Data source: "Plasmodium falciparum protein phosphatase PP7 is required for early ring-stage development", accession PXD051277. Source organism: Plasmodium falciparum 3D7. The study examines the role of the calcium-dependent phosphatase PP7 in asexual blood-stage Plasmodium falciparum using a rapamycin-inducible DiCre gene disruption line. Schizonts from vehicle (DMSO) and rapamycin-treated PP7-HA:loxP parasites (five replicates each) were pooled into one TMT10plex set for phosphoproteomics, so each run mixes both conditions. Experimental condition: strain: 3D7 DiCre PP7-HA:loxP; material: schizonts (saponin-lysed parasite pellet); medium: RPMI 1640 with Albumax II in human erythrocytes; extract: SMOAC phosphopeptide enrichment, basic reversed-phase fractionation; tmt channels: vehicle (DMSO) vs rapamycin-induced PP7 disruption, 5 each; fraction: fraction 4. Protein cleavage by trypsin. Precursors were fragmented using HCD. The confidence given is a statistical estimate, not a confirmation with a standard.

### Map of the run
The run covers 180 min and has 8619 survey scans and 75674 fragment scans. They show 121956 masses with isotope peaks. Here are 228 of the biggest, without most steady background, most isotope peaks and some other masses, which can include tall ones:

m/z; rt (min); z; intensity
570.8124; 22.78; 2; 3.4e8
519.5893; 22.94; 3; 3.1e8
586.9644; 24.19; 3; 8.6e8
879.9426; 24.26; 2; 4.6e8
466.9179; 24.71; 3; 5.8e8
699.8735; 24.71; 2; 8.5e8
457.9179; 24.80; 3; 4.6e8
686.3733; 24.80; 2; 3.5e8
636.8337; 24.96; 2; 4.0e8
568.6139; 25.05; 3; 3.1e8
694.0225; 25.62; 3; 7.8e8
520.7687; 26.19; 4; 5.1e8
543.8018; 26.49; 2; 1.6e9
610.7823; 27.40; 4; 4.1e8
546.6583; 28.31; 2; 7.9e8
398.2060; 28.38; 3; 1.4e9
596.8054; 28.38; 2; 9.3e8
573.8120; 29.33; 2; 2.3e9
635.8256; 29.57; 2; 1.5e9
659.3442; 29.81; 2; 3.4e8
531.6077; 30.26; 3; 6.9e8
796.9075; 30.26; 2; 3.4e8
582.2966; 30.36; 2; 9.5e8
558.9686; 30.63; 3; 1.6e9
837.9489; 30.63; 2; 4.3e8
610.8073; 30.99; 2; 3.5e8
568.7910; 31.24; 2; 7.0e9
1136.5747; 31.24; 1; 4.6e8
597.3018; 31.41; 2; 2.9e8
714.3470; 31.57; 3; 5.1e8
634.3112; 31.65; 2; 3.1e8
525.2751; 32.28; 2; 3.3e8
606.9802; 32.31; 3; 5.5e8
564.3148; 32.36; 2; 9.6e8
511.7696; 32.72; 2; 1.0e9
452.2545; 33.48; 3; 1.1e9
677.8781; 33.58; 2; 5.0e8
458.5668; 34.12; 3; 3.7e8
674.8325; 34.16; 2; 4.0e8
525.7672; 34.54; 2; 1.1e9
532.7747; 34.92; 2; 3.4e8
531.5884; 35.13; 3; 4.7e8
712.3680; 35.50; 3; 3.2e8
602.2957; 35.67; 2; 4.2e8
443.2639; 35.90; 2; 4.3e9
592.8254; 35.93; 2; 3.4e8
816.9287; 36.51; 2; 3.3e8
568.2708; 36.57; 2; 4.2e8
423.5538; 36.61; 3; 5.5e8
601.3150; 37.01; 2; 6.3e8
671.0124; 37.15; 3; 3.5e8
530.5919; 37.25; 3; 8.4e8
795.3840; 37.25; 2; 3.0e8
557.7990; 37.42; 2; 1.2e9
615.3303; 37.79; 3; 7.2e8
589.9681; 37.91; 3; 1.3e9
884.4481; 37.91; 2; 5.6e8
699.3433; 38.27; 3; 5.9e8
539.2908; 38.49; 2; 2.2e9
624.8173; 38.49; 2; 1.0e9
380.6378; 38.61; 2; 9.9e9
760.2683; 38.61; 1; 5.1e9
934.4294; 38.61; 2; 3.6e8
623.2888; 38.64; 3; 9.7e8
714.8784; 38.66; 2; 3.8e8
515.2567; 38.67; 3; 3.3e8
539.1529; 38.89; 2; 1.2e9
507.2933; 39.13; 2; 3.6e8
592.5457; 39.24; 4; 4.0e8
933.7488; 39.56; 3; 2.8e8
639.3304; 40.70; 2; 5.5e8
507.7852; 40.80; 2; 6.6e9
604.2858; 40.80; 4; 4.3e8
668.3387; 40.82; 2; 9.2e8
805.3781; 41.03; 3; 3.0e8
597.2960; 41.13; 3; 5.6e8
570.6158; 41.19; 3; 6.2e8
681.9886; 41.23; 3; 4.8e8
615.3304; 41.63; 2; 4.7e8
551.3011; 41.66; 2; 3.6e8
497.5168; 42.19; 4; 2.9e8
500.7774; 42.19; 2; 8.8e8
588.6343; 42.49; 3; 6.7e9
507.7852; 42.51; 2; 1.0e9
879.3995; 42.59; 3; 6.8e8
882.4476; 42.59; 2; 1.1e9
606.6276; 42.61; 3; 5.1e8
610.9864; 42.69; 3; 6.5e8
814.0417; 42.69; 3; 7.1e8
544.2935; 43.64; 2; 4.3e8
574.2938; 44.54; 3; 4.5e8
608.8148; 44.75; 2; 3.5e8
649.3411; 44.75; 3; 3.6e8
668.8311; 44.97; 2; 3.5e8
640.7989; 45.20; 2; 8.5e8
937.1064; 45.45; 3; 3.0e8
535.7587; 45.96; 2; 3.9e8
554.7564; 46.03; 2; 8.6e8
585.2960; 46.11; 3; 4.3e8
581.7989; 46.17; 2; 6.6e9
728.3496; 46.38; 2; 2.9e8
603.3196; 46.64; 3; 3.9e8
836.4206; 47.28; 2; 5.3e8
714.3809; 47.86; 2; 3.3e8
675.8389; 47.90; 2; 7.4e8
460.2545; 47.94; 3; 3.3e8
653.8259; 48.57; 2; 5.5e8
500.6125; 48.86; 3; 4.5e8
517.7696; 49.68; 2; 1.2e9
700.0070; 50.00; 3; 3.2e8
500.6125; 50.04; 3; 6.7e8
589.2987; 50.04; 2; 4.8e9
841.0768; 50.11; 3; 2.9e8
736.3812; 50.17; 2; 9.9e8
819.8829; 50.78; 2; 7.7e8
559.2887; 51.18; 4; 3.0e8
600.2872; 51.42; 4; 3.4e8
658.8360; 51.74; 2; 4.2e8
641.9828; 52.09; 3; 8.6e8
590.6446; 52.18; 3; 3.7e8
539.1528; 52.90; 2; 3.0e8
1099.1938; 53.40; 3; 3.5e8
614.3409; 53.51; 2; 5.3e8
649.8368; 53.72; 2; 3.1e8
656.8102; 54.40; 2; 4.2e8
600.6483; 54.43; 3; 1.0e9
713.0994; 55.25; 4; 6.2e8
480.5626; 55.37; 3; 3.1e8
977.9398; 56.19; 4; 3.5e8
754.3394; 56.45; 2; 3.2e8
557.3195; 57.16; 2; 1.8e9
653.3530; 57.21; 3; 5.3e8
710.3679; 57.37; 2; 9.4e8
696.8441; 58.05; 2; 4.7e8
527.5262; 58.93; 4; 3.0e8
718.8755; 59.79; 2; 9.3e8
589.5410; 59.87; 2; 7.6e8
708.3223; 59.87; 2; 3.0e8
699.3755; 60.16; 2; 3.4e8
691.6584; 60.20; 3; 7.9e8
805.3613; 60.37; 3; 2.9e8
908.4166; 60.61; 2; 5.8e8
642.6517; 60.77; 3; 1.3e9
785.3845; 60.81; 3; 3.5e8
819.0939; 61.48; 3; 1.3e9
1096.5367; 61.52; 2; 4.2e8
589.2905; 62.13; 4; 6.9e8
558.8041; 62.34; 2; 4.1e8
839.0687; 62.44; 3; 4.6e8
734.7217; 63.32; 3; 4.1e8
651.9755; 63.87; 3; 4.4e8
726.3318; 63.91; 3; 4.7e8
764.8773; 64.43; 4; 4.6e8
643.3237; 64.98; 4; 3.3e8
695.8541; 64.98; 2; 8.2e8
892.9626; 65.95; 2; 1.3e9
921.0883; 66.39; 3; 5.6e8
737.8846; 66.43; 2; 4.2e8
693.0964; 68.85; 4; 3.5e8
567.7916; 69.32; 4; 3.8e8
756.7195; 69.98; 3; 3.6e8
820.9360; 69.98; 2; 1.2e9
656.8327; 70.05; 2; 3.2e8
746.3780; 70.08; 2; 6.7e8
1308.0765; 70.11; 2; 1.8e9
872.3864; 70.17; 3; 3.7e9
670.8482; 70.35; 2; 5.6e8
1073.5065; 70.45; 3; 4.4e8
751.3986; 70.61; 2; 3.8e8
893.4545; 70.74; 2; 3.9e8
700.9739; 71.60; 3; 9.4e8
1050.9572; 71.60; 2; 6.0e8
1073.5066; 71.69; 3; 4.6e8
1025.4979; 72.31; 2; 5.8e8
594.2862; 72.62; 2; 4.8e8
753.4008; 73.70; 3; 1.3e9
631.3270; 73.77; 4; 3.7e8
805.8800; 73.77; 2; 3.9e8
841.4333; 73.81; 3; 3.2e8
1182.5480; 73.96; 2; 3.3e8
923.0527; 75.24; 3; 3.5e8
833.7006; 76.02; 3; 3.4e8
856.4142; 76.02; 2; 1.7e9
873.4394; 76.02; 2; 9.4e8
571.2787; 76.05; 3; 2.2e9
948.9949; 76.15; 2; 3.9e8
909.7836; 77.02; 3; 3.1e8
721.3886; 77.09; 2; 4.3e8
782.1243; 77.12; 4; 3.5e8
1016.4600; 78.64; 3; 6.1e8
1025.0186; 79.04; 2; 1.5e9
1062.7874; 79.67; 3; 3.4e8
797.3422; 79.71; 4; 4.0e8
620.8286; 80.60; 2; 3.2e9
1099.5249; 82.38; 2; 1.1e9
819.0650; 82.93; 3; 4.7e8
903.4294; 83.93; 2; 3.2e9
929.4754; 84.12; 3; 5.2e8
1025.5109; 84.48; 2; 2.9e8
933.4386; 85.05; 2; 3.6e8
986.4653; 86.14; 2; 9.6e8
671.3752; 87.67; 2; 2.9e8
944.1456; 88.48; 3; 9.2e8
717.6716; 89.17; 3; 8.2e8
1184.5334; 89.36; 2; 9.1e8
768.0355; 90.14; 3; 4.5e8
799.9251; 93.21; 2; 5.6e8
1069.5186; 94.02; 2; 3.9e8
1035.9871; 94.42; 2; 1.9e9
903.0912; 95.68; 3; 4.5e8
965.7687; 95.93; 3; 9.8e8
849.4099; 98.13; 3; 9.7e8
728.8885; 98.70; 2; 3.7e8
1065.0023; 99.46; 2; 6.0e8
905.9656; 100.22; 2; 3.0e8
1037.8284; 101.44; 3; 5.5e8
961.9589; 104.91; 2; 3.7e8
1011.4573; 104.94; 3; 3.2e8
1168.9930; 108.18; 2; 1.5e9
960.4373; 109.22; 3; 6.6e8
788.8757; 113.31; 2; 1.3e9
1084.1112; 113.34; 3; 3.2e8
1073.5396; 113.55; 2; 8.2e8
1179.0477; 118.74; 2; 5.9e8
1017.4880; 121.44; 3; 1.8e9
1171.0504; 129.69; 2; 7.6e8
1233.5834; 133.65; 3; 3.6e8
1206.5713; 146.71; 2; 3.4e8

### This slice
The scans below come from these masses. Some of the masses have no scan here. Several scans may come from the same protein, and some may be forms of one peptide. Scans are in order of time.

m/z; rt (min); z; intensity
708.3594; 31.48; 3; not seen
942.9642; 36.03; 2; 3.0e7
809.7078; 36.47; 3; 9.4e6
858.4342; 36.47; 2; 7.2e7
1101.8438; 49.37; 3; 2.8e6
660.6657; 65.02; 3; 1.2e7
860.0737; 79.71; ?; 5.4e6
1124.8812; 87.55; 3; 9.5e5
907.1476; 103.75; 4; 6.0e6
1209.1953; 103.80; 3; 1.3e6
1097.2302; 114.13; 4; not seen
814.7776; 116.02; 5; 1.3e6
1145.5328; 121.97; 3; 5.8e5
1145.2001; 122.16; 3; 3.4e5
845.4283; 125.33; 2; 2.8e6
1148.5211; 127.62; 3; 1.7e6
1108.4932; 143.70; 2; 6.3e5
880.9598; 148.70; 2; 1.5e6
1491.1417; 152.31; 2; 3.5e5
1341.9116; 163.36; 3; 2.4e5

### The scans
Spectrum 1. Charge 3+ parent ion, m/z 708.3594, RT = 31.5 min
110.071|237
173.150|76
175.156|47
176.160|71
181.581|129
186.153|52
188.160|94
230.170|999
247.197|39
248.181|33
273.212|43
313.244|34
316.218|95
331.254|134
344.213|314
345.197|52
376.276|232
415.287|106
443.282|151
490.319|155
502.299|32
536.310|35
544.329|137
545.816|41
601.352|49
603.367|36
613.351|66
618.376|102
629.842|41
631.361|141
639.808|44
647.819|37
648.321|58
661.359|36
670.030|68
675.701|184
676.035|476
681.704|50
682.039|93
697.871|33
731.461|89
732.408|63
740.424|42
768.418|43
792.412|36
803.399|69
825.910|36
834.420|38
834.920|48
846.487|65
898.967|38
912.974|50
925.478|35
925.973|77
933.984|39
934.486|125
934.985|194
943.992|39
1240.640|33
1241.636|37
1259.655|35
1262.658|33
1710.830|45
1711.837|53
Matched peaks: 376.28 -> y1 +K(tmt); 490.32 -> y2 +N; 618.38 -> y3 +Q; 731.46 -> y4 +I; 846.49 -> y5 +D; 344.21 -> b1 +(tmt)-N; 443.28 -> b2 +V; 544.33 -> b3 +T; 631.36 -> b4 +S; 768.42 -> b5 +H; 601.35 -> y3-17; 536.31 -> y7-98(2+); 697.87 -> y10-98(2+); 613.35 -> b4-18; 647.82 -> b10-98(2+); 316.22 -> a1; 415.29 -> a2; 603.37 -> a4; 740.42 -> a5; 675.70 -> prec-98(3+); 110.07 -> immonium H; 230.17 -> tag ion; 648.32 -> b10-98(2+) iso1
Likeliest peptide: (tmt)-NVTSHGES(ph)RDIQNK(tmt) (secure, 99%)
From: U2 snRNP-associated SURP motif-containing protein, putative (PF3D7_1402700, A0A144A0W9)

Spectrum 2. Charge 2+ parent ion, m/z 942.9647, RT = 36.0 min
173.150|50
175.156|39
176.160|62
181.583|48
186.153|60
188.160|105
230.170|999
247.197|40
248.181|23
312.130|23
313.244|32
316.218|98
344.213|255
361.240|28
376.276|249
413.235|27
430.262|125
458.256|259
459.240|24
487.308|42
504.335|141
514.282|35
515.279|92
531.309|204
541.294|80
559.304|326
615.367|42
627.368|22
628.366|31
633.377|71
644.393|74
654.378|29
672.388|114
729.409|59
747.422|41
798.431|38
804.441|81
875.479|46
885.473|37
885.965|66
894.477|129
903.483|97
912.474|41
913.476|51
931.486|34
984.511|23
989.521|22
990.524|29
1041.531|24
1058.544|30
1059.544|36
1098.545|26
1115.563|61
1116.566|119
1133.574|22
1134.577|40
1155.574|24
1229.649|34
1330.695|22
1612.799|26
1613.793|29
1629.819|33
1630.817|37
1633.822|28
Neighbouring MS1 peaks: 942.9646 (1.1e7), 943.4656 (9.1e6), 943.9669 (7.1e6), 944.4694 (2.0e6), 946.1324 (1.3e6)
Matched peaks: 376.28 -> y1 +K(tmt); 504.34 -> y2 +Q; 633.38 -> y3 +E; 747.42 -> y4 +N; 804.44 -> y5 +G; 875.48 -> y6 +A; 989.52 -> y7 +N; 344.21 -> b1 +(tmt)-N; 458.26 -> b2 +N; 559.30 -> b3 +T; 672.39 -> b4 +I; 729.41 -> b5 +G; 487.31 -> y2-17; 615.37 -> y3-18; 1058.54 -> y8-98; 1115.56 -> y9-98; 541.29 -> b3-18; 654.38 -> b4-18; 798.43 -> b6-98; 912.47 -> b7-98; 316.22 -> a1; 430.26 -> a2; 531.31 -> a3; 644.39 -> a4; 230.17 -> tag ion; 1059.54 -> y8-98 iso1
Likeliest peptide: (tmt)-NNTIGS(ph)NAGNEQK(tmt) (secure, 99%)
From: Nucleoporin NUP138, putative (PF3D7_0903500, Q8I3B3)

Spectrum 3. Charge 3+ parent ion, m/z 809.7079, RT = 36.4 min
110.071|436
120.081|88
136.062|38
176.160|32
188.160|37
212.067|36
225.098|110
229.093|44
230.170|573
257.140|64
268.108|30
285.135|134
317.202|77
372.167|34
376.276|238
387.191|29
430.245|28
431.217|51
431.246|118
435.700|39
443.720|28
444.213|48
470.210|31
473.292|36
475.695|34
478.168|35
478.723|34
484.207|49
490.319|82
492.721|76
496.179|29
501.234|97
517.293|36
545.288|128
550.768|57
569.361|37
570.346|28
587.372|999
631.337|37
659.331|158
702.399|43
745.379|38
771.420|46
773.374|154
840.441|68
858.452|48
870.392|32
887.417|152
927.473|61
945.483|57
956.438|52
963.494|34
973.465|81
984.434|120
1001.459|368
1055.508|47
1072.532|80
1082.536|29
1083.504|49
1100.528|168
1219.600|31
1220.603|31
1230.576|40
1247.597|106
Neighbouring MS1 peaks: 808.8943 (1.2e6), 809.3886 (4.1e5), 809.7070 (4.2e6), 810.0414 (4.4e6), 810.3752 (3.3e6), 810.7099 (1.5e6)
Matched peaks: 376.28 -> y1 +K(tmt); 490.32 -> y2 +N; 587.37 -> y3 +P; 702.40 -> y4 +D; 956.44 -> y6 +SS(ph); 478.72 -> y6(2+); 317.20 -> b1 +(tmt)-S; 431.25 -> b2 +N; 545.29 -> b3 +N; 659.33 -> b4 +N; 773.37 -> b5 +N; 887.42 -> b6 +N; 1001.46 -> b7 +N; 1100.53 -> b8 +V; 1247.60 -> b9 +F; 473.29 -> y2-17; 569.36 -> y3-18; 570.35 -> y3-17; 771.42 -> y5-98; 858.45 -> y6-98; 945.48 -> y7-98; 870.39 -> b6-17; 984.43 -> b7-17; 1083.50 -> b8-17; 1230.58 -> b9-17; 517.29 -> a3; 631.34 -> a4; 745.38 -> a5; 973.47 -> a7; 1072.53 -> a8; 1219.60 -> a9; 225.10 -> internal HS; 229.09 -> internal NN; 257.14 -> internal FH-28; 285.14 -> internal FH; 372.17 -> internal FHS; 110.07 -> immonium H; 120.08 -> immonium F; 230.17 -> tag ion; 1220.60 -> a9 iso1
Likeliest peptide: (tmt)-SNNNNNNVFHSSS(ph)DPNK(tmt) (probable, 85%); else (tmt)-SNNNNNNVFHSS(ph)SDPNK(tmt) (outside chance, 15%)
From: Nucleoporin NUP138, putative (PF3D7_0903500, Q8I3B3)

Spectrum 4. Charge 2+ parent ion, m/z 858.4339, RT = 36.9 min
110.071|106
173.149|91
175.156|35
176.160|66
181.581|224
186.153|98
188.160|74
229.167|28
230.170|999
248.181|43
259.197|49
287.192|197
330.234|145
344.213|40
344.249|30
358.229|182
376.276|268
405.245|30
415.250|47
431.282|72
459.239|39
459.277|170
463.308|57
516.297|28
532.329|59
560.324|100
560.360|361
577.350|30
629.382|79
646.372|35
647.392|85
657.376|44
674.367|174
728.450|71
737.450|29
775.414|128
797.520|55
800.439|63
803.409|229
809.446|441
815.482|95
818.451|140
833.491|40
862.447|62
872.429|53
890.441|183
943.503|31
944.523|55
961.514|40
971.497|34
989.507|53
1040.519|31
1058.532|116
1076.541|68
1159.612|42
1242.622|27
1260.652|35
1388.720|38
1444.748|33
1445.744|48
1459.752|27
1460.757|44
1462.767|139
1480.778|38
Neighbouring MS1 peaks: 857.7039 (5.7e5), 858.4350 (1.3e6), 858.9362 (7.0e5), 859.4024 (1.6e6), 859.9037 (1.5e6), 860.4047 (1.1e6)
Matched peaks: 376.28 -> y1 +K(tmt); 463.31 -> y2 +S; 560.36 -> y3 +P; 287.19 -> b1 +(tmt)-G; 358.23 -> b2 +A; 459.28 -> b3 +T; 560.32 -> b4 +T; 674.37 -> b5 +N; 803.41 -> b6 +E; 890.44 -> b7 +S; 989.51 -> b8 +V; 629.38 -> y4-98; 728.45 -> y5-98; 815.48 -> y6-98; 944.52 -> y7-98; 1159.61 -> y9-98; 1260.65 -> y10-98; 872.43 -> b7-18; 971.50 -> b8-18; 1058.53 -> b9-98; 1242.62 -> b11-98; 259.20 -> a1; 330.23 -> a2; 431.28 -> a3; 532.33 -> a4; 646.37 -> a5; 775.41 -> a6; 862.45 -> a7; 961.51 -> a8; 809.45 -> prec-98(2+); 230.17 -> tag ion
Likeliest peptide: (tmt)-GATTNESVS(ph)PSK(tmt) (secure, 99%)
From: Nucleoporin NUP138, putative (PF3D7_0903500, Q8I3B3)

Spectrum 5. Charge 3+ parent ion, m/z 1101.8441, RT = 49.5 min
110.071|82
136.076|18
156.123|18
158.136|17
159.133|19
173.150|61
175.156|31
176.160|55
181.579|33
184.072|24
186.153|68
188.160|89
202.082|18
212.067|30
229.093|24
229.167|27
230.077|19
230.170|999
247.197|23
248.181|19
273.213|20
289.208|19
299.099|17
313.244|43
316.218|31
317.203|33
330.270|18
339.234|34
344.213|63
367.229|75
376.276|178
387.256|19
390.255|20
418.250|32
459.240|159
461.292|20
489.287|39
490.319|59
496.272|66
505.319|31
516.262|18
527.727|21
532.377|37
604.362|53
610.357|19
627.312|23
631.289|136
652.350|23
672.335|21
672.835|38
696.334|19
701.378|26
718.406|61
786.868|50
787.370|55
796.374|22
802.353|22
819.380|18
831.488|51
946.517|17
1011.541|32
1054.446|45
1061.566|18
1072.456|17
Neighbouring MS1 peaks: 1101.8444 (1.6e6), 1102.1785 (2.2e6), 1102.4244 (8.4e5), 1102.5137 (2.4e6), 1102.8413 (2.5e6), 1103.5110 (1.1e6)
Matched peaks: 376.28 -> y1 +K(tmt); 490.32 -> y2 +N; 604.36 -> y3 +N; 718.41 -> y4 +N; 831.49 -> y5 +L; 946.52 -> y6 +D; 344.21 -> b1 +(tmt)-N; 459.24 -> b2 +D; 516.26 -> b3 +G; 631.29 -> b4 +D; 802.35 -> b6 +GN; 701.38 -> y4-17; 672.34 -> b9-98(2+); 786.87 -> b11-98(2+); 316.22 -> a1; 230.08 -> internal GDG; 230.17 -> tag ion; 787.37 -> b11-98(2+) iso1
Likeliest peptide: (tmt)-NDGDGNK(tmt)S(ph)DNDM(ox)LGQQNDLNNNK(tmt) (secure, 99%)
From: XAP-5 DNA binding protein, putative (PF3D7_0530600, Q8I3G2)

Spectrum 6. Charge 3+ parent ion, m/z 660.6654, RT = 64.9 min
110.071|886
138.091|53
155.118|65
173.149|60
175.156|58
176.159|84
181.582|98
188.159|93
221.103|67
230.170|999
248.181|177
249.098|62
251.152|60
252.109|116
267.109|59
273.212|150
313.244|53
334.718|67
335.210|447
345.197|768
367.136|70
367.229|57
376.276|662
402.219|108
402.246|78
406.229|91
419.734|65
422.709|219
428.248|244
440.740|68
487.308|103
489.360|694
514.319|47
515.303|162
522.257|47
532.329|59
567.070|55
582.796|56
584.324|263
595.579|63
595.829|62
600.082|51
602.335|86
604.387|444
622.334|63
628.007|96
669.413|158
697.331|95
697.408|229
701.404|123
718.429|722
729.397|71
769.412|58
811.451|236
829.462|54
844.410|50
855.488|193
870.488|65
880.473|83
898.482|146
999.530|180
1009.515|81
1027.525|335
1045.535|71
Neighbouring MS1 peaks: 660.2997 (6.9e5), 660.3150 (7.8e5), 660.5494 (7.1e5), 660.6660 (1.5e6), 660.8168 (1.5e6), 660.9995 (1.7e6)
Matched peaks: none made
Likeliest peptide: unknown

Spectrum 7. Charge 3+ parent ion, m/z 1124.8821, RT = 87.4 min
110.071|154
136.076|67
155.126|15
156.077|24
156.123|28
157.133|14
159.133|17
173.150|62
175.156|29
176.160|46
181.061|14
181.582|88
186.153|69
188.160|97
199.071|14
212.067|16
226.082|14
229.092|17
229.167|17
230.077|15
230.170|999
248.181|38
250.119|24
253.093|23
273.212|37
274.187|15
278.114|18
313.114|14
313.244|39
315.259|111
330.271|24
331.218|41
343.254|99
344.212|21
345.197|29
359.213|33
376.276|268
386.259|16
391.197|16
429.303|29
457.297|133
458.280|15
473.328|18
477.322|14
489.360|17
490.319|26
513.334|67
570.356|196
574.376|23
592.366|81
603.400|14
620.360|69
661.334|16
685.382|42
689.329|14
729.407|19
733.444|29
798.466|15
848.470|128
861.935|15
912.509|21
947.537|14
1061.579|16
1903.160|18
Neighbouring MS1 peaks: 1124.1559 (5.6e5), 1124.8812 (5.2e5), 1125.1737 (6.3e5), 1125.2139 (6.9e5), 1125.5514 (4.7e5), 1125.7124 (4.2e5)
Matched peaks: 376.28 -> y1 +K(tmt); 513.33 -> y2 +H; 570.36 -> y3 +G; 685.38 -> y4 +D; 798.47 -> y5 +I; 912.51 -> y6 +N; 343.25 -> b1 +(tmt)-I; 457.30 -> b2 +N; 620.36 -> b3 +Y; 733.44 -> b4 +I; 848.47 -> b5 +D; 947.54 -> b6 +V; 1061.58 -> b7 +N; 315.26 -> a1; 429.30 -> a2; 592.37 -> a3; 230.08 -> internal ND; 250.12 -> internal NY-28; 278.11 -> internal NY; 391.20 -> internal NYI; 110.07 -> immonium H; 136.08 -> immonium Y; 230.17 -> tag ion
Likeliest peptide: (tmt)-INYIDVNK(tmt)S(ph)EEENDEENIDGHK(tmt) as its M+1 isotope (secure, 98%)
From: U2 snRNP-associated SURP motif-containing protein, putative (PF3D7_1402700, A0A144A0W9)

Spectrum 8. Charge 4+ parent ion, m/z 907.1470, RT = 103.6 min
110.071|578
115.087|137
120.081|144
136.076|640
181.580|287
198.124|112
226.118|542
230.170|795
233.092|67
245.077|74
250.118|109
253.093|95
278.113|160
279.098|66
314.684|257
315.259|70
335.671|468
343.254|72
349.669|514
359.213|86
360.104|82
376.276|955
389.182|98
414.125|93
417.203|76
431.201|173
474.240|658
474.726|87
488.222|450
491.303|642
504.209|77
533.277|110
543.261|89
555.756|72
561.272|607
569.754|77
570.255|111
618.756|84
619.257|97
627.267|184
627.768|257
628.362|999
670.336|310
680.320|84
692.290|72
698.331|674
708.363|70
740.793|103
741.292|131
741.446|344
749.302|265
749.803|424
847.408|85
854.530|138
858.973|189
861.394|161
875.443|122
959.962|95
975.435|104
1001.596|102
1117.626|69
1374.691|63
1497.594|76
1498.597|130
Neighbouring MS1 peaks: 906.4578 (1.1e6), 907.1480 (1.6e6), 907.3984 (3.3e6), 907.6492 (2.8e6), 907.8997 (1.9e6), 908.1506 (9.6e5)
Matched peaks: 376.28 -> y1 +K(tmt); 491.30 -> y2 +D; 628.36 -> y3 +H; 314.68 -> y3(2+); 741.45 -> y4 +I; 854.53 -> y5 +L; 1001.60 -> y6 +F; 359.21 -> b1 +(tmt)-E; 474.24 -> b2 +D; 561.27 -> b3 +S; 698.33 -> b4 +H; 349.67 -> b4(2+); 861.39 -> b5 +Y; 431.20 -> b5(2+); 975.44 -> b6 +N; 488.22 -> b6(2+); 569.75 -> b7(2+) +Y; 627.27 -> b8(2+) +D; 1497.59 -> b10 +ED; 749.30 -> b10(2+); 543.26 -> b3-18; 680.32 -> b4-18; 618.76 -> b8-17(2+); 740.79 -> b10-17(2+); 533.28 -> a3; 670.34 -> a4; 198.12 -> internal PQ-28; 226.12 -> internal PQ; 245.08 -> internal DE; 250.12 -> internal YN-28; 253.09 -> internal HD; 278.11 -> internal YN; 279.10 -> internal YD; 360.10 -> internal DED; 389.18 -> internal PQY; 504.21 -> internal PQYD; 110.07 -> immonium H; 120.08 -> immonium F; 136.08 -> immonium Y; 230.17 -> tag ion; 619.26 -> b8-17(2+) iso1; 627.77 -> b8(2+) iso1; 741.29 -> b10-17(2+) iso1; 749.80 -> b10(2+) iso1; 1498.60 -> b10 iso1
Likeliest peptide: (tmt)-EDSHYNYDEDLPQYDS(ph)NDDFLIHDK(tmt) (uncertain, 60%); else (tmt)-EDSHYNYDEDLPQY(ph)DSNDDFLIHDK(tmt) (outside chance, 35%)
From: Uncharacterized protein (PF3D7_1007500, C6S3C5)

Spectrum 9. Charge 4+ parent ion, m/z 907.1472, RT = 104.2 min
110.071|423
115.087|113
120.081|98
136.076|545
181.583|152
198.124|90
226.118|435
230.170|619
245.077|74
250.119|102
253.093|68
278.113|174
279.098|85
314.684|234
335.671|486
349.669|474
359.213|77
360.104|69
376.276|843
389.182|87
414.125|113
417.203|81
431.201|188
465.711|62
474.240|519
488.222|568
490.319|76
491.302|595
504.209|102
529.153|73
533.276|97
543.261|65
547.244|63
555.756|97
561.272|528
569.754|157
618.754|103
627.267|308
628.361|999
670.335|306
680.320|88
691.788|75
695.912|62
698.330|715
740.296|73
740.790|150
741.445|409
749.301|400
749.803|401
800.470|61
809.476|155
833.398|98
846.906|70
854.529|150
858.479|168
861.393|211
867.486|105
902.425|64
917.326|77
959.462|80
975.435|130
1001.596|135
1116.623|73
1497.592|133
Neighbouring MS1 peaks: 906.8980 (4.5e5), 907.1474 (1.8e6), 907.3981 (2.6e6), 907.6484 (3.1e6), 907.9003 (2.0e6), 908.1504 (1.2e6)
Matched peaks: 376.28 -> y1 +K(tmt); 491.30 -> y2 +D; 628.36 -> y3 +H; 314.68 -> y3(2+); 741.45 -> y4 +I; 854.53 -> y5 +L; 1001.60 -> y6 +F; 1116.62 -> y7 +D; 359.21 -> b1 +(tmt)-E; 474.24 -> b2 +D; 561.27 -> b3 +S; 698.33 -> b4 +H; 349.67 -> b4(2+); 861.39 -> b5 +Y; 431.20 -> b5(2+); 975.44 -> b6 +N; 488.22 -> b6(2+); 569.75 -> b7(2+) +Y; 627.27 -> b8(2+) +D; 691.79 -> b9(2+) +E; 1497.59 -> b10 +D; 749.30 -> b10(2+); 846.91 -> y12-98(2+); 959.46 -> y14-98(2+); 543.26 -> b3-18; 680.32 -> b4-18; 618.75 -> b8-17(2+); 740.30 -> b10-18(2+); 740.79 -> b10-17(2+); 533.28 -> a3; 670.34 -> a4; 833.40 -> a5; 198.12 -> internal PQ-28; 226.12 -> internal PQ; 245.08 -> internal DE; 250.12 -> internal YN-28; 253.09 -> internal HD; 278.11 -> internal YN; 279.10 -> internal YD; 360.10 -> internal DED; 389.18 -> internal PQY; 504.21 -> internal PQYD; 110.07 -> immonium H; 120.08 -> immonium F; 136.08 -> immonium Y; 230.17 -> tag ion; 749.80 -> b10(2+) iso1
Likeliest peptide: (tmt)-EDSHYNYDEDLPQYDS(ph)NDDFLIHDK(tmt) (probable, 95%); else (tmt)-EDSHYNYDEDLPQY(ph)DSNDDFLIHDK(tmt) (outside chance, 5%)
From: Uncharacterized protein (PF3D7_1007500, C6S3C5)

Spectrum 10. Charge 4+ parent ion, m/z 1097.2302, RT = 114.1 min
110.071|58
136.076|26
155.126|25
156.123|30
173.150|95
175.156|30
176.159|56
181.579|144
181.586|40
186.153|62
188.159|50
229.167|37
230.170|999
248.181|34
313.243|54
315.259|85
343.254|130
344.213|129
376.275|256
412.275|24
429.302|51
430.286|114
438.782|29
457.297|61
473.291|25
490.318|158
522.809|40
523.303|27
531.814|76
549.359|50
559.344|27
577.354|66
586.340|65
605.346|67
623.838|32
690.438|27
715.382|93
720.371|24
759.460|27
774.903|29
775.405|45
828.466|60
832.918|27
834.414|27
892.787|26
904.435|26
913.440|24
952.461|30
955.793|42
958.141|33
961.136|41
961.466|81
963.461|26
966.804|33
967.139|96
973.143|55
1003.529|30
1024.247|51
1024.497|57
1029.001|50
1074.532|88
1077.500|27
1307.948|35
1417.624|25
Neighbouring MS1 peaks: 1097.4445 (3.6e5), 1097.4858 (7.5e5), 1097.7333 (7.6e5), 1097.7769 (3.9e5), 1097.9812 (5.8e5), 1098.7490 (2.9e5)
Matched peaks: 376.28 -> y1 +K(tmt); 490.32 -> y2 +N; 605.35 -> y3 +D; 720.37 -> y4 +D; 834.41 -> y5 +N; 963.46 -> y6 +E; 1077.50 -> y7 +N; 774.90 -> y9(2+) +NK(tmt); 343.25 -> b1 +(tmt)-L; 430.29 -> b2 +S; 577.35 -> b3 +F; 690.44 -> b4 +L; 473.29 -> y2-17; 412.28 -> b2-18; 559.34 -> b3-18; 759.46 -> b5-98; 1003.53 -> b7-98; 315.26 -> a1; 549.36 -> a3; 230.17 -> tag ion; 775.41 -> y9(2+) iso1
Likeliest peptide: (tmt)-LSFLS(ph)EDDDS(ph)DINK(tmt)NES(ph)DDNK(tmt)NENDDNK(tmt) (probable, 95%)
From: XAP-5 DNA binding protein, putative (PF3D7_0530600, Q8I3G2)

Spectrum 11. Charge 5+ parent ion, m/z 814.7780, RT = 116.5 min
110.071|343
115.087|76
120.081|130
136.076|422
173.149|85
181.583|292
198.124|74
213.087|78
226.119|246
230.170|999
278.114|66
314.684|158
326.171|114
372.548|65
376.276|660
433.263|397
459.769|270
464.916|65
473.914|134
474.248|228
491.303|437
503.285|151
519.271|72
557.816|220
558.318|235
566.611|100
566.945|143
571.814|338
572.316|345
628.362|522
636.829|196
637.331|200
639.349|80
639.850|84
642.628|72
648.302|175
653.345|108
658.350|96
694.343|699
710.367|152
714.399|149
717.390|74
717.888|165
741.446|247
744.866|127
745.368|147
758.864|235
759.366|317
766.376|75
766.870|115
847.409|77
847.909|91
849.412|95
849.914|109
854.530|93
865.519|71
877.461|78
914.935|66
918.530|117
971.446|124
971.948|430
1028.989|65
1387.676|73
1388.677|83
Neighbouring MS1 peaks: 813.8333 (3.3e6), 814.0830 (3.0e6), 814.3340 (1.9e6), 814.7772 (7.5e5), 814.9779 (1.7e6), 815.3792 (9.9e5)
Compared with scan 9, the neutral mass is about 444.29 Da heavier. Shared peaks include scan 9's y1, y2, y3, y3(2+), y4 and y5. Shifted by that mass, divided by the ion's charge: scan 9's b2 to 918.53 (b4 here), b4(2+) to 571.81 (b6(2+) here), b5(2+) to 653.35 (b7(2+) here), b6(2+) to 710.37 (b8(2+) here), b8(2+) to 849.41 (b10(2+) here).
Matched peaks: 376.28 -> y1 +K(tmt); 491.30 -> y2 +D; 628.36 -> y3 +H; 314.68 -> y3(2+); 741.45 -> y4 +I; 854.53 -> y5 +L; 918.53 -> b4; 459.77 -> b4(2+); 503.29 -> b5(2+) +S; 571.81 -> b6(2+) +H; 653.35 -> b7(2+) +Y; 710.37 -> b8(2+) +N; 473.91 -> b8(3+); 849.41 -> b10(2+) +YD; 566.61 -> b10(3+); 971.45 -> b12(2+) +ED; 326.17 -> internal DLP; 110.07 -> immonium H; 120.08 -> immonium F; 136.08 -> immonium Y; 230.17 -> tag ion; 474.25 -> b8(3+) iso1; 566.95 -> b10(3+) iso1; 572.32 -> b6(2+) iso1; 849.91 -> b10(2+) iso1
Likeliest peptide: (tmt)-SK(tmt)EDSHYNYDEDLPQY(ph)DSNDDFLIHDK(tmt) (uncertain, 60%); else (tmt)-SK(tmt)EDSHYNYDEDLPQYDS(ph)NDDFLIHDK(tmt) (outside chance, 25%)
From: Uncharacterized protein (PF3D7_1007500, C6S3C5)

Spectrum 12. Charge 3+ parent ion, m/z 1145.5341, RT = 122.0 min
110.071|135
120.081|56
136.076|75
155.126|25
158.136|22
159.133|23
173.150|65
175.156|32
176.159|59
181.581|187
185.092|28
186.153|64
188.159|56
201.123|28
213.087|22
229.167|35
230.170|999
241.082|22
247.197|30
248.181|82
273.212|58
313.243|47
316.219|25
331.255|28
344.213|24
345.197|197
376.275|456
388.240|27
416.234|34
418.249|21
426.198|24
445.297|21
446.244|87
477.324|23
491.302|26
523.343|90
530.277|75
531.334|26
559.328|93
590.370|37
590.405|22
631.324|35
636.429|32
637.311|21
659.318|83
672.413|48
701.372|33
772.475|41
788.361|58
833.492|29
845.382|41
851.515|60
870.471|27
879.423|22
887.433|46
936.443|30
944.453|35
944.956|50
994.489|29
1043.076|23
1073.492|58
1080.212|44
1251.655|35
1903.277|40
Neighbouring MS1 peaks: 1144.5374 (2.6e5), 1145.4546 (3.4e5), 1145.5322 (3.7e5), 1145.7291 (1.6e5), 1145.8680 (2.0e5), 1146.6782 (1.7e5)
Matched peaks: 376.28 -> y1 +K(tmt); 523.34 -> y2 +F; 636.43 -> y3 +L; 851.52 -> y5 +TN; 345.20 -> b1 +(tmt)-D; 416.23 -> b2 +A; 530.28 -> b3 +N; 659.32 -> b4 +E; 788.36 -> b5 +E; 845.38 -> b6 +G; 1073.49 -> b8 +ID; 887.43 -> b12(2+); 944.45 -> b13(2+) +N; 388.24 -> a2; 631.32 -> a4; 701.37 -> internal DNK(tmt)N; 120.08 -> immonium F; 230.17 -> tag ion; 944.96 -> b13(2+) iso1
Likeliest peptide: (tmt)-DANEEGIDNK(tmt)NDNVFS(ph)S(ph)DTNLFK(tmt) as its M+1 isotope (probable, 85%)
From: Nucleoporin NUP138, putative (PF3D7_0903500, Q8I3B3)

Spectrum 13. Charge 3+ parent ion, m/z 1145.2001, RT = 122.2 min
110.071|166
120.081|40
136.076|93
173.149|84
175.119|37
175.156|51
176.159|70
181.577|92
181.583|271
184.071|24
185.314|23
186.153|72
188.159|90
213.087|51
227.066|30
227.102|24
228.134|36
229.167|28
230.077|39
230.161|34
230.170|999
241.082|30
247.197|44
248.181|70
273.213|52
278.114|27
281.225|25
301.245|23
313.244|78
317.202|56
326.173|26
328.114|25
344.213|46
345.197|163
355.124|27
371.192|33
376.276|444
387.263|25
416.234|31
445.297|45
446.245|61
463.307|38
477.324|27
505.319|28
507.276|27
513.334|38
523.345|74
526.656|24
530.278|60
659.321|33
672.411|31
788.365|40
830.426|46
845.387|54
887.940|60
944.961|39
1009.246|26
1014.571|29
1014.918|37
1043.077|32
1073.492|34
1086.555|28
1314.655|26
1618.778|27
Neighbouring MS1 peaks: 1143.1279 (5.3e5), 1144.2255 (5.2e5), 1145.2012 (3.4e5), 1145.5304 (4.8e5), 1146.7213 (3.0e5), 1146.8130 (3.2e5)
Matched peaks: 376.28 -> y1 +K(tmt); 523.35 -> y2 +F; 345.20 -> b1 +(tmt)-D; 416.23 -> b2 +A; 530.28 -> b3 +N; 659.32 -> b4 +E; 788.37 -> b5 +E; 845.39 -> b6 +G; 1073.49 -> b8 +ID; 317.20 -> a1; 120.08 -> immonium F; 230.17 -> tag ion
Likeliest peptide: (tmt)-DANEEGIDNK(tmt)NDNVFS(ph)S(ph)DTNLFK(tmt) (outside chance, 30%); else (tmt)-DANEEGIDNK(tmt)NDNVFSS(ph)DT(ph)NLFK(tmt) (outside chance, 30%); else (tmt)-DANEEGIDNK(tmt)NDNVFS(ph)SDT(ph)NLFK(tmt) (outside chance, 30%)
From: Nucleoporin NUP138, putative (PF3D7_0903500, Q8I3B3)

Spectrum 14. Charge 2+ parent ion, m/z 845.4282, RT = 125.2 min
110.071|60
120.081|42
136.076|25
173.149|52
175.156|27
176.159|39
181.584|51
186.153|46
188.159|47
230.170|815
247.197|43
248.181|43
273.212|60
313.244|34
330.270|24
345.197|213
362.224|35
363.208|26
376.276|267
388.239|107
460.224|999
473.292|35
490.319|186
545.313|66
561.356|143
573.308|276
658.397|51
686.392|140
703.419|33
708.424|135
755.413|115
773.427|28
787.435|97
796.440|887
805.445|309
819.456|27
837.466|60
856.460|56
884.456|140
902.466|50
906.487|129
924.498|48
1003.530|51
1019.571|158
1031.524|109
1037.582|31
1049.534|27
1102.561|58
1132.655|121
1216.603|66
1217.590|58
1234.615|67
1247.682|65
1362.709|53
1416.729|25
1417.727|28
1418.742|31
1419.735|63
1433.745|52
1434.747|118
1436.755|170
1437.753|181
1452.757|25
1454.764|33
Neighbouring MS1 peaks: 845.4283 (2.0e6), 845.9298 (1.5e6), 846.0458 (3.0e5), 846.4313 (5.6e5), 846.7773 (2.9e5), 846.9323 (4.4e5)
Matched peaks: 376.28 -> y1 +K(tmt); 490.32 -> y2 +N; 561.36 -> y3 +A; 708.42 -> y4 +F; 837.47 -> y5 +E; 345.20 -> b1 +(tmt)-D; 460.22 -> b2 +D; 573.31 -> b3 +I; 686.39 -> b4 +L; 473.29 -> y2-17; 819.46 -> y5-18; 906.49 -> y6-98; 1019.57 -> y7-98; 1132.66 -> y8-98; 1247.68 -> y9-98; 755.41 -> b5-98; 884.46 -> b6-98; 1031.52 -> b7-98; 1102.56 -> b8-98; 1216.60 -> b9-98; 545.31 -> a3; 658.40 -> a4; 796.44 -> prec-98(2+); 120.08 -> immonium F; 230.17 -> tag ion
Likeliest peptide: (tmt)-DDILS(ph)EFANK(tmt) (secure, 99%)
From: Nucleoporin NUP138, putative (PF3D7_0903500, Q8I3B3)

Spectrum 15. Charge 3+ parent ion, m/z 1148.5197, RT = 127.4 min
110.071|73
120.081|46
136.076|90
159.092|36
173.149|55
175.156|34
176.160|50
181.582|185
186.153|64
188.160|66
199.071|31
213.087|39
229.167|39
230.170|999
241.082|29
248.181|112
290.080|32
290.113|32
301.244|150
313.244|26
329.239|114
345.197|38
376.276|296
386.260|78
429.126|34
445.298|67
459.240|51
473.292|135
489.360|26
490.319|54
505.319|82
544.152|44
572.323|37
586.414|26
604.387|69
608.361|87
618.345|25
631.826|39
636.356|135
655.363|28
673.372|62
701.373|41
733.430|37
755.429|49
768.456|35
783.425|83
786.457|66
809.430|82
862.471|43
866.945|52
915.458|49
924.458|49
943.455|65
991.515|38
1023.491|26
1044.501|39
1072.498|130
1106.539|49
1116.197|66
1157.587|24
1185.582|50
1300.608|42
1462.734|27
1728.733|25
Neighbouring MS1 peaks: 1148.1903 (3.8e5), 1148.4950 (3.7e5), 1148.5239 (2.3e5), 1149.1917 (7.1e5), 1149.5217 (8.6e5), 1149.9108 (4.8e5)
Matched peaks: 376.28 -> y1 +K(tmt); 505.32 -> y2 +E; 604.39 -> y3 +V; 733.43 -> y4 +E; 862.47 -> y5 +E; 991.52 -> y6 +E; 1106.54 -> y7 +D; 631.83 -> y8(2+) +R; 809.43 -> y11(2+) +IIE; 866.95 -> y12(2+) +D; 924.46 -> y13(2+) +D; 329.24 -> b1 +(tmt)-V; 386.26 -> b2 +G; 473.29 -> b3 +S; 636.36 -> b4 +Y; 783.43 -> b5 +F; 943.46 -> b6 +C(cam); 1072.50 -> b7 +E; 1185.58 -> b8 +I; 1300.61 -> b9 +D; 915.46 -> y13-18(2+); 1023.49 -> y15-98(2+); 618.35 -> b4-18; 1728.73 -> b13-98; 301.24 -> a1; 445.30 -> a3; 608.36 -> a4; 755.43 -> a5; 1044.50 -> a7; 1157.59 -> a8; 290.08 -> internal C(cam)E; 120.08 -> immonium F; 136.08 -> immonium Y; 230.17 -> tag ion
Likeliest peptide: (tmt)-VGSYFC(cam)EIDT(ph)DDDIIERDEEEVEK(tmt) (secure, 99%)
From: Dihydrolipoamide acetyltransferase component of pyruvate dehydrogenase complex (PF3D7_0303700, O97227)

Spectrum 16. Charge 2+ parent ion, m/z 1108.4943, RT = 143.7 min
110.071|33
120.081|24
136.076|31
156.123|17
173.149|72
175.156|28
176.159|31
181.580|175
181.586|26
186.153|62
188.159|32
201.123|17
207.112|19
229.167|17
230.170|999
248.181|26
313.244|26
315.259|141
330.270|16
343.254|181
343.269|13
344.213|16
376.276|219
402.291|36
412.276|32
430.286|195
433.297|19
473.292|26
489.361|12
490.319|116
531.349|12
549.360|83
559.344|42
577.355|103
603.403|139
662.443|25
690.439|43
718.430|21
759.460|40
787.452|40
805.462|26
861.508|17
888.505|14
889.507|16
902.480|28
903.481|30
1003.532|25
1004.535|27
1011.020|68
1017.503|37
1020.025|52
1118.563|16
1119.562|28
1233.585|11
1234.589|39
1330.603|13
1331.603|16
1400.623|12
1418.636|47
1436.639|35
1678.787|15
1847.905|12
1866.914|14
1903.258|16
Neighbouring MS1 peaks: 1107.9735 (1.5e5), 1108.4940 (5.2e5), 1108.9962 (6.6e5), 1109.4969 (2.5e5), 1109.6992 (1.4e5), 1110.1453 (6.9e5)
Relative to scan 10, this peptide measures about 2169.92 Da lighter. Recurring here: scan 10's b1, b2, b3, b4, y1 and y2.
Matched peaks: 376.28 -> y1 +K(tmt); 490.32 -> y2 +N; 603.40 -> y3 +I; 718.43 -> y4 +D; 343.25 -> b1 +(tmt)-L; 430.29 -> b2 +S; 577.36 -> b3 +F; 690.44 -> b4 +L; 473.29 -> y2-17; 787.45 -> y5-98; 902.48 -> y6-98; 1017.50 -> y7-98; 412.28 -> b2-18; 559.34 -> b3-18; 759.46 -> b5-98; 888.51 -> b6-98; 1003.53 -> b7-98; 1118.56 -> b8-98; 1233.59 -> b9-98; 315.26 -> a1; 402.29 -> a2; 549.36 -> a3; 662.44 -> a4; 120.08 -> immonium F; 230.17 -> tag ion; 903.48 -> y6-98 iso1; 1004.54 -> b7-98 iso1
Likeliest peptide: (tmt)-LSFLS(ph)EDDDS(ph)DINK(tmt) (secure, 99%)
From: XAP-5 DNA binding protein, putative (PF3D7_0530600, Q8I3G2)

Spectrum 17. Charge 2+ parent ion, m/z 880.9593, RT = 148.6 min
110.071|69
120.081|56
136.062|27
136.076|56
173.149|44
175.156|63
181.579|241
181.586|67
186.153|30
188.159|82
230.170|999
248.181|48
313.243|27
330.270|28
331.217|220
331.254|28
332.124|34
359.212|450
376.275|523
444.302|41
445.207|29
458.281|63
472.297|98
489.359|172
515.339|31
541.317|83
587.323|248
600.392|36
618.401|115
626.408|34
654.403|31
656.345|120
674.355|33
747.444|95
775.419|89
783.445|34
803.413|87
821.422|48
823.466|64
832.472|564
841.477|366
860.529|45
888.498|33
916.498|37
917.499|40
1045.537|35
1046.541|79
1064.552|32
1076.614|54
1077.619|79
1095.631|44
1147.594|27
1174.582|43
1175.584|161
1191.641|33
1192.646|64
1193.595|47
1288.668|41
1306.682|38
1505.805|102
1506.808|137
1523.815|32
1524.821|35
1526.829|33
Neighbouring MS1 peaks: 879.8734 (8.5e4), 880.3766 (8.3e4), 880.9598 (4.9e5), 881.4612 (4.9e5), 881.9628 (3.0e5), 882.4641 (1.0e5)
Matched peaks: 376.28 -> y1 +K(tmt); 489.36 -> y2 +I; 618.40 -> y3 +E; 747.44 -> y4 +E; 860.53 -> y5 +L; 359.21 -> b1 +(tmt)-E; 472.30 -> b2 +I; 587.32 -> b3 +D; 600.39 -> y3-18; 1076.61 -> y7-98; 1191.64 -> y8-98; 656.35 -> b4-98; 803.41 -> b5-98; 916.50 -> b6-98; 1045.54 -> b7-98; 331.22 -> a1; 444.30 -> a2; 120.08 -> immonium F; 230.17 -> tag ion; 917.50 -> b6-98 iso1
Likeliest peptide: (tmt)-EIDS(ph)FLEEIK(tmt) (secure, 99%)
From: U2 snRNP-associated SURP motif-containing protein, putative (PF3D7_1402700, A0A144A0W9)

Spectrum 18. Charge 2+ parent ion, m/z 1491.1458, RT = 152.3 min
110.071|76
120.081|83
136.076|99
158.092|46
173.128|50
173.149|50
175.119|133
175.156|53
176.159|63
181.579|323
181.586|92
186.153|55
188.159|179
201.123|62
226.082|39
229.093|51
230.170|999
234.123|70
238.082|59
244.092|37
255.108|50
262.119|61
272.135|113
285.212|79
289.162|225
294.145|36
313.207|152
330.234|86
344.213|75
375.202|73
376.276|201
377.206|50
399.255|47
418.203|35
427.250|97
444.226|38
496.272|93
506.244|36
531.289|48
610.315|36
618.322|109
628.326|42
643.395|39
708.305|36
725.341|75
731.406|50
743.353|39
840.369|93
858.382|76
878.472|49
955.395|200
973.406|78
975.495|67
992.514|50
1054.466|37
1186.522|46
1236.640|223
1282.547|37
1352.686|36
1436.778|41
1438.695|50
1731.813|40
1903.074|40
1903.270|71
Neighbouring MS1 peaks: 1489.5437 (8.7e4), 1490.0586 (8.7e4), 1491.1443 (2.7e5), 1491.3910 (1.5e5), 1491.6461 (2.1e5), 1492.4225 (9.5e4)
Matched peaks: 175.12 -> y1 +R; 289.16 -> y2 +N; 418.20 -> y3 +E; 531.29 -> y4 +L; 618.32 -> y5 +S; 731.41 -> y6 +I; 878.47 -> y7 +F; 992.51 -> y8 +N; 1236.64 -> y10 +MI; 1438.70 -> y12 +SD; 377.21 -> b1 +(tmt)-M(ox); 158.09 -> y1-17; 272.14 -> y2-17; 975.50 -> y8-17; 427.25 -> b2-64; 375.20 -> internal INF; 506.24 -> internal MINF; 120.08 -> immonium F; 230.17 -> tag ion
Likeliest peptide: (tmt)-M(ox)NS(ph)NDDDVNNVSDMINFISLENR (probable, 95%)
From: Nucleoporin NUP138, putative (PF3D7_0903500, Q8I3B3)

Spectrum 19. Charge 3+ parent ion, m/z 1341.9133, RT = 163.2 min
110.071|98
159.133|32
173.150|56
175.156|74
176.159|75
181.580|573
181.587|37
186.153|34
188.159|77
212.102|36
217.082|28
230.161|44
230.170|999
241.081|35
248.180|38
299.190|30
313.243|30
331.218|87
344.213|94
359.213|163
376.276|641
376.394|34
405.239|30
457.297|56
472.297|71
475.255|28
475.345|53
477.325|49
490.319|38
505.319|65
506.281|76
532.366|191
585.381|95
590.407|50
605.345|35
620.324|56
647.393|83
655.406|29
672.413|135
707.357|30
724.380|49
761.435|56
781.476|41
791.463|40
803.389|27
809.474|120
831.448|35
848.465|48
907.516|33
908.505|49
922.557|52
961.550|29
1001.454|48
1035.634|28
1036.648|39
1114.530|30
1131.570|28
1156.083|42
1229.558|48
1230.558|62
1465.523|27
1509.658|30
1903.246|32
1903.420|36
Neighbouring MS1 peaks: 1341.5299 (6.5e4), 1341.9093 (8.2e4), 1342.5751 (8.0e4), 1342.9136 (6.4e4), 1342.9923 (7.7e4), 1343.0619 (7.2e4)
Matched peaks: 376.28 -> y1 +K(tmt); 505.32 -> y2 +E; 848.47 -> y5 +QNT; 961.55 -> y6 +I; 359.21 -> b1 +(tmt)-E; 472.30 -> b2 +L; 585.38 -> b3 +L; 672.41 -> b4 +S; 809.47 -> b5 +H; 405.24 -> b5(2+); 922.56 -> b6 +I; 1035.63 -> b7 +L; 831.45 -> y5-17; 791.46 -> b5-18; 707.36 -> b10-17(2+); 331.22 -> a1; 781.48 -> a5; 110.07 -> immonium H; 230.17 -> tag ion
Likeliest peptide: (tmt)-ELLSHILNS(ph)NS(ph)ES(ph)S(ph)QENINM(ox)EQIQNTEK(tmt) (favoured, 75%)
From: Uncharacterized protein (PF3D7_1007500, C6S3C5), if the peptide is right

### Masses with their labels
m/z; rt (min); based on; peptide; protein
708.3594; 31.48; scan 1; (tmt)-NVTSHGES(ph)RDIQNK(tmt); U2 snRNP-associated SURP motif-containing protein, putative (A0A144A0W9)
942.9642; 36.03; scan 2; (tmt)-NNTIGS(ph)NAGNEQK(tmt); Nucleoporin NUP138, putative (Q8I3B3)
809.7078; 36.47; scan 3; (tmt)-SNNNNNNVFHSSS(ph)DPNK(tmt) (site uncertain); Nucleoporin NUP138, putative (Q8I3B3)
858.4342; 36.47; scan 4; (tmt)-GATTNESVS(ph)PSK(tmt); Nucleoporin NUP138, putative (Q8I3B3)
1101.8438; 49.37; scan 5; (tmt)-NDGDGNK(tmt)S(ph)DNDM(ox)LGQQNDLNNNK(tmt); XAP-5 DNA binding protein, putative (Q8I3G2)
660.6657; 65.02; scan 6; unknown; -
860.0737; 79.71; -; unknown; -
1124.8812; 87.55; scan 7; (tmt)-INYIDVNK(tmt)S(ph)EEENDEENIDGHK(tmt) as its M+1 isotope; U2 snRNP-associated SURP motif-containing protein, putative (A0A144A0W9)
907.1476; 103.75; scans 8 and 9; (tmt)-EDSHYNYDEDLPQYDS(ph)NDDFLIHDK(tmt) (site uncertain); Uncharacterized protein (C6S3C5)
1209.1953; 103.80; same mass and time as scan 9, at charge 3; (tmt)-EDSHYNYDEDLPQYDS(ph)NDDFLIHDK(tmt) (site uncertain); Uncharacterized protein (C6S3C5)
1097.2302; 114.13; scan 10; (tmt)-LSFLS(ph)EDDDS(ph)DINK(tmt)NES(ph)DDNK(tmt)NENDDNK(tmt); XAP-5 DNA binding protein, putative (Q8I3G2)
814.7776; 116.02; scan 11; (tmt)-SK(tmt)EDSHYNYDEDLPQY(ph)DSNDDFLIHDK(tmt) (site uncertain); Uncharacterized protein (C6S3C5)
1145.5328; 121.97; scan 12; (tmt)-DANEEGIDNK(tmt)NDNVFS(ph)S(ph)DTNLFK(tmt) as its M+1 isotope; Nucleoporin NUP138, putative (Q8I3B3)
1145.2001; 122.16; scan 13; (tmt)-DANEEGIDNK(tmt)NDNVFS(ph)S(ph)DTNLFK(tmt) (site uncertain); Nucleoporin NUP138, putative (Q8I3B3)
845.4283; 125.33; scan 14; (tmt)-DDILS(ph)EFANK(tmt); Nucleoporin NUP138, putative (Q8I3B3)
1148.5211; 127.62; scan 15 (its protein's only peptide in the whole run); (tmt)-VGSYFC(cam)EIDT(ph)DDDIIERDEEEVEK(tmt); Dihydrolipoamide acetyltransferase component of pyruvate dehydrogenase complex (O97227) (rests on one peptide)
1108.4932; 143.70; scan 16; (tmt)-LSFLS(ph)EDDDS(ph)DINK(tmt); XAP-5 DNA binding protein, putative (Q8I3G2)
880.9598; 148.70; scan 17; (tmt)-EIDS(ph)FLEEIK(tmt); U2 snRNP-associated SURP motif-containing protein, putative (A0A144A0W9)
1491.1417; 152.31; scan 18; (tmt)-M(ox)NS(ph)NDDDVNNVSDMINFISLENR; Nucleoporin NUP138, putative (Q8I3B3)
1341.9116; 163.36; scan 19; (tmt)-ELLSHILNS(ph)NS(ph)ES(ph)S(ph)QENINM(ox)EQIQNTEK(tmt) (uncertain); Uncharacterized protein (C6S3C5), if the peptide is right

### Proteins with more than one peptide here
- Scans 1, 7 and 17: 3 peptides of U2 snRNP-associated SURP motif-containing protein, putative (PF3D7_1402700, A0A144A0W9). These scans cover residues 107-116, 538-559 and 639-652 of its 653 residues.
- Scans 2, 3, 4, 12, 13, 14 and 18: 6 peptides of Nucleoporin NUP138, putative (PF3D7_0903500, Q8I3B3). These scans cover residues 360-376, 601-612, 936-971, 1050-1072 and 1348-1357 of its 1384 residues.
- Scans 5, 10 and 16: 3 peptides of XAP-5 DNA binding protein, putative (PF3D7_0530600, Q8I3G2). These scans cover residues 115-142 and 206-228 of its 447 residues.
- Scans 8, 9 and 11: 2 peptides of Uncharacterized protein (PF3D7_1007500, C6S3C5). These scans cover residues 31-57 of its 108 residues. Scan 19 may belong here too.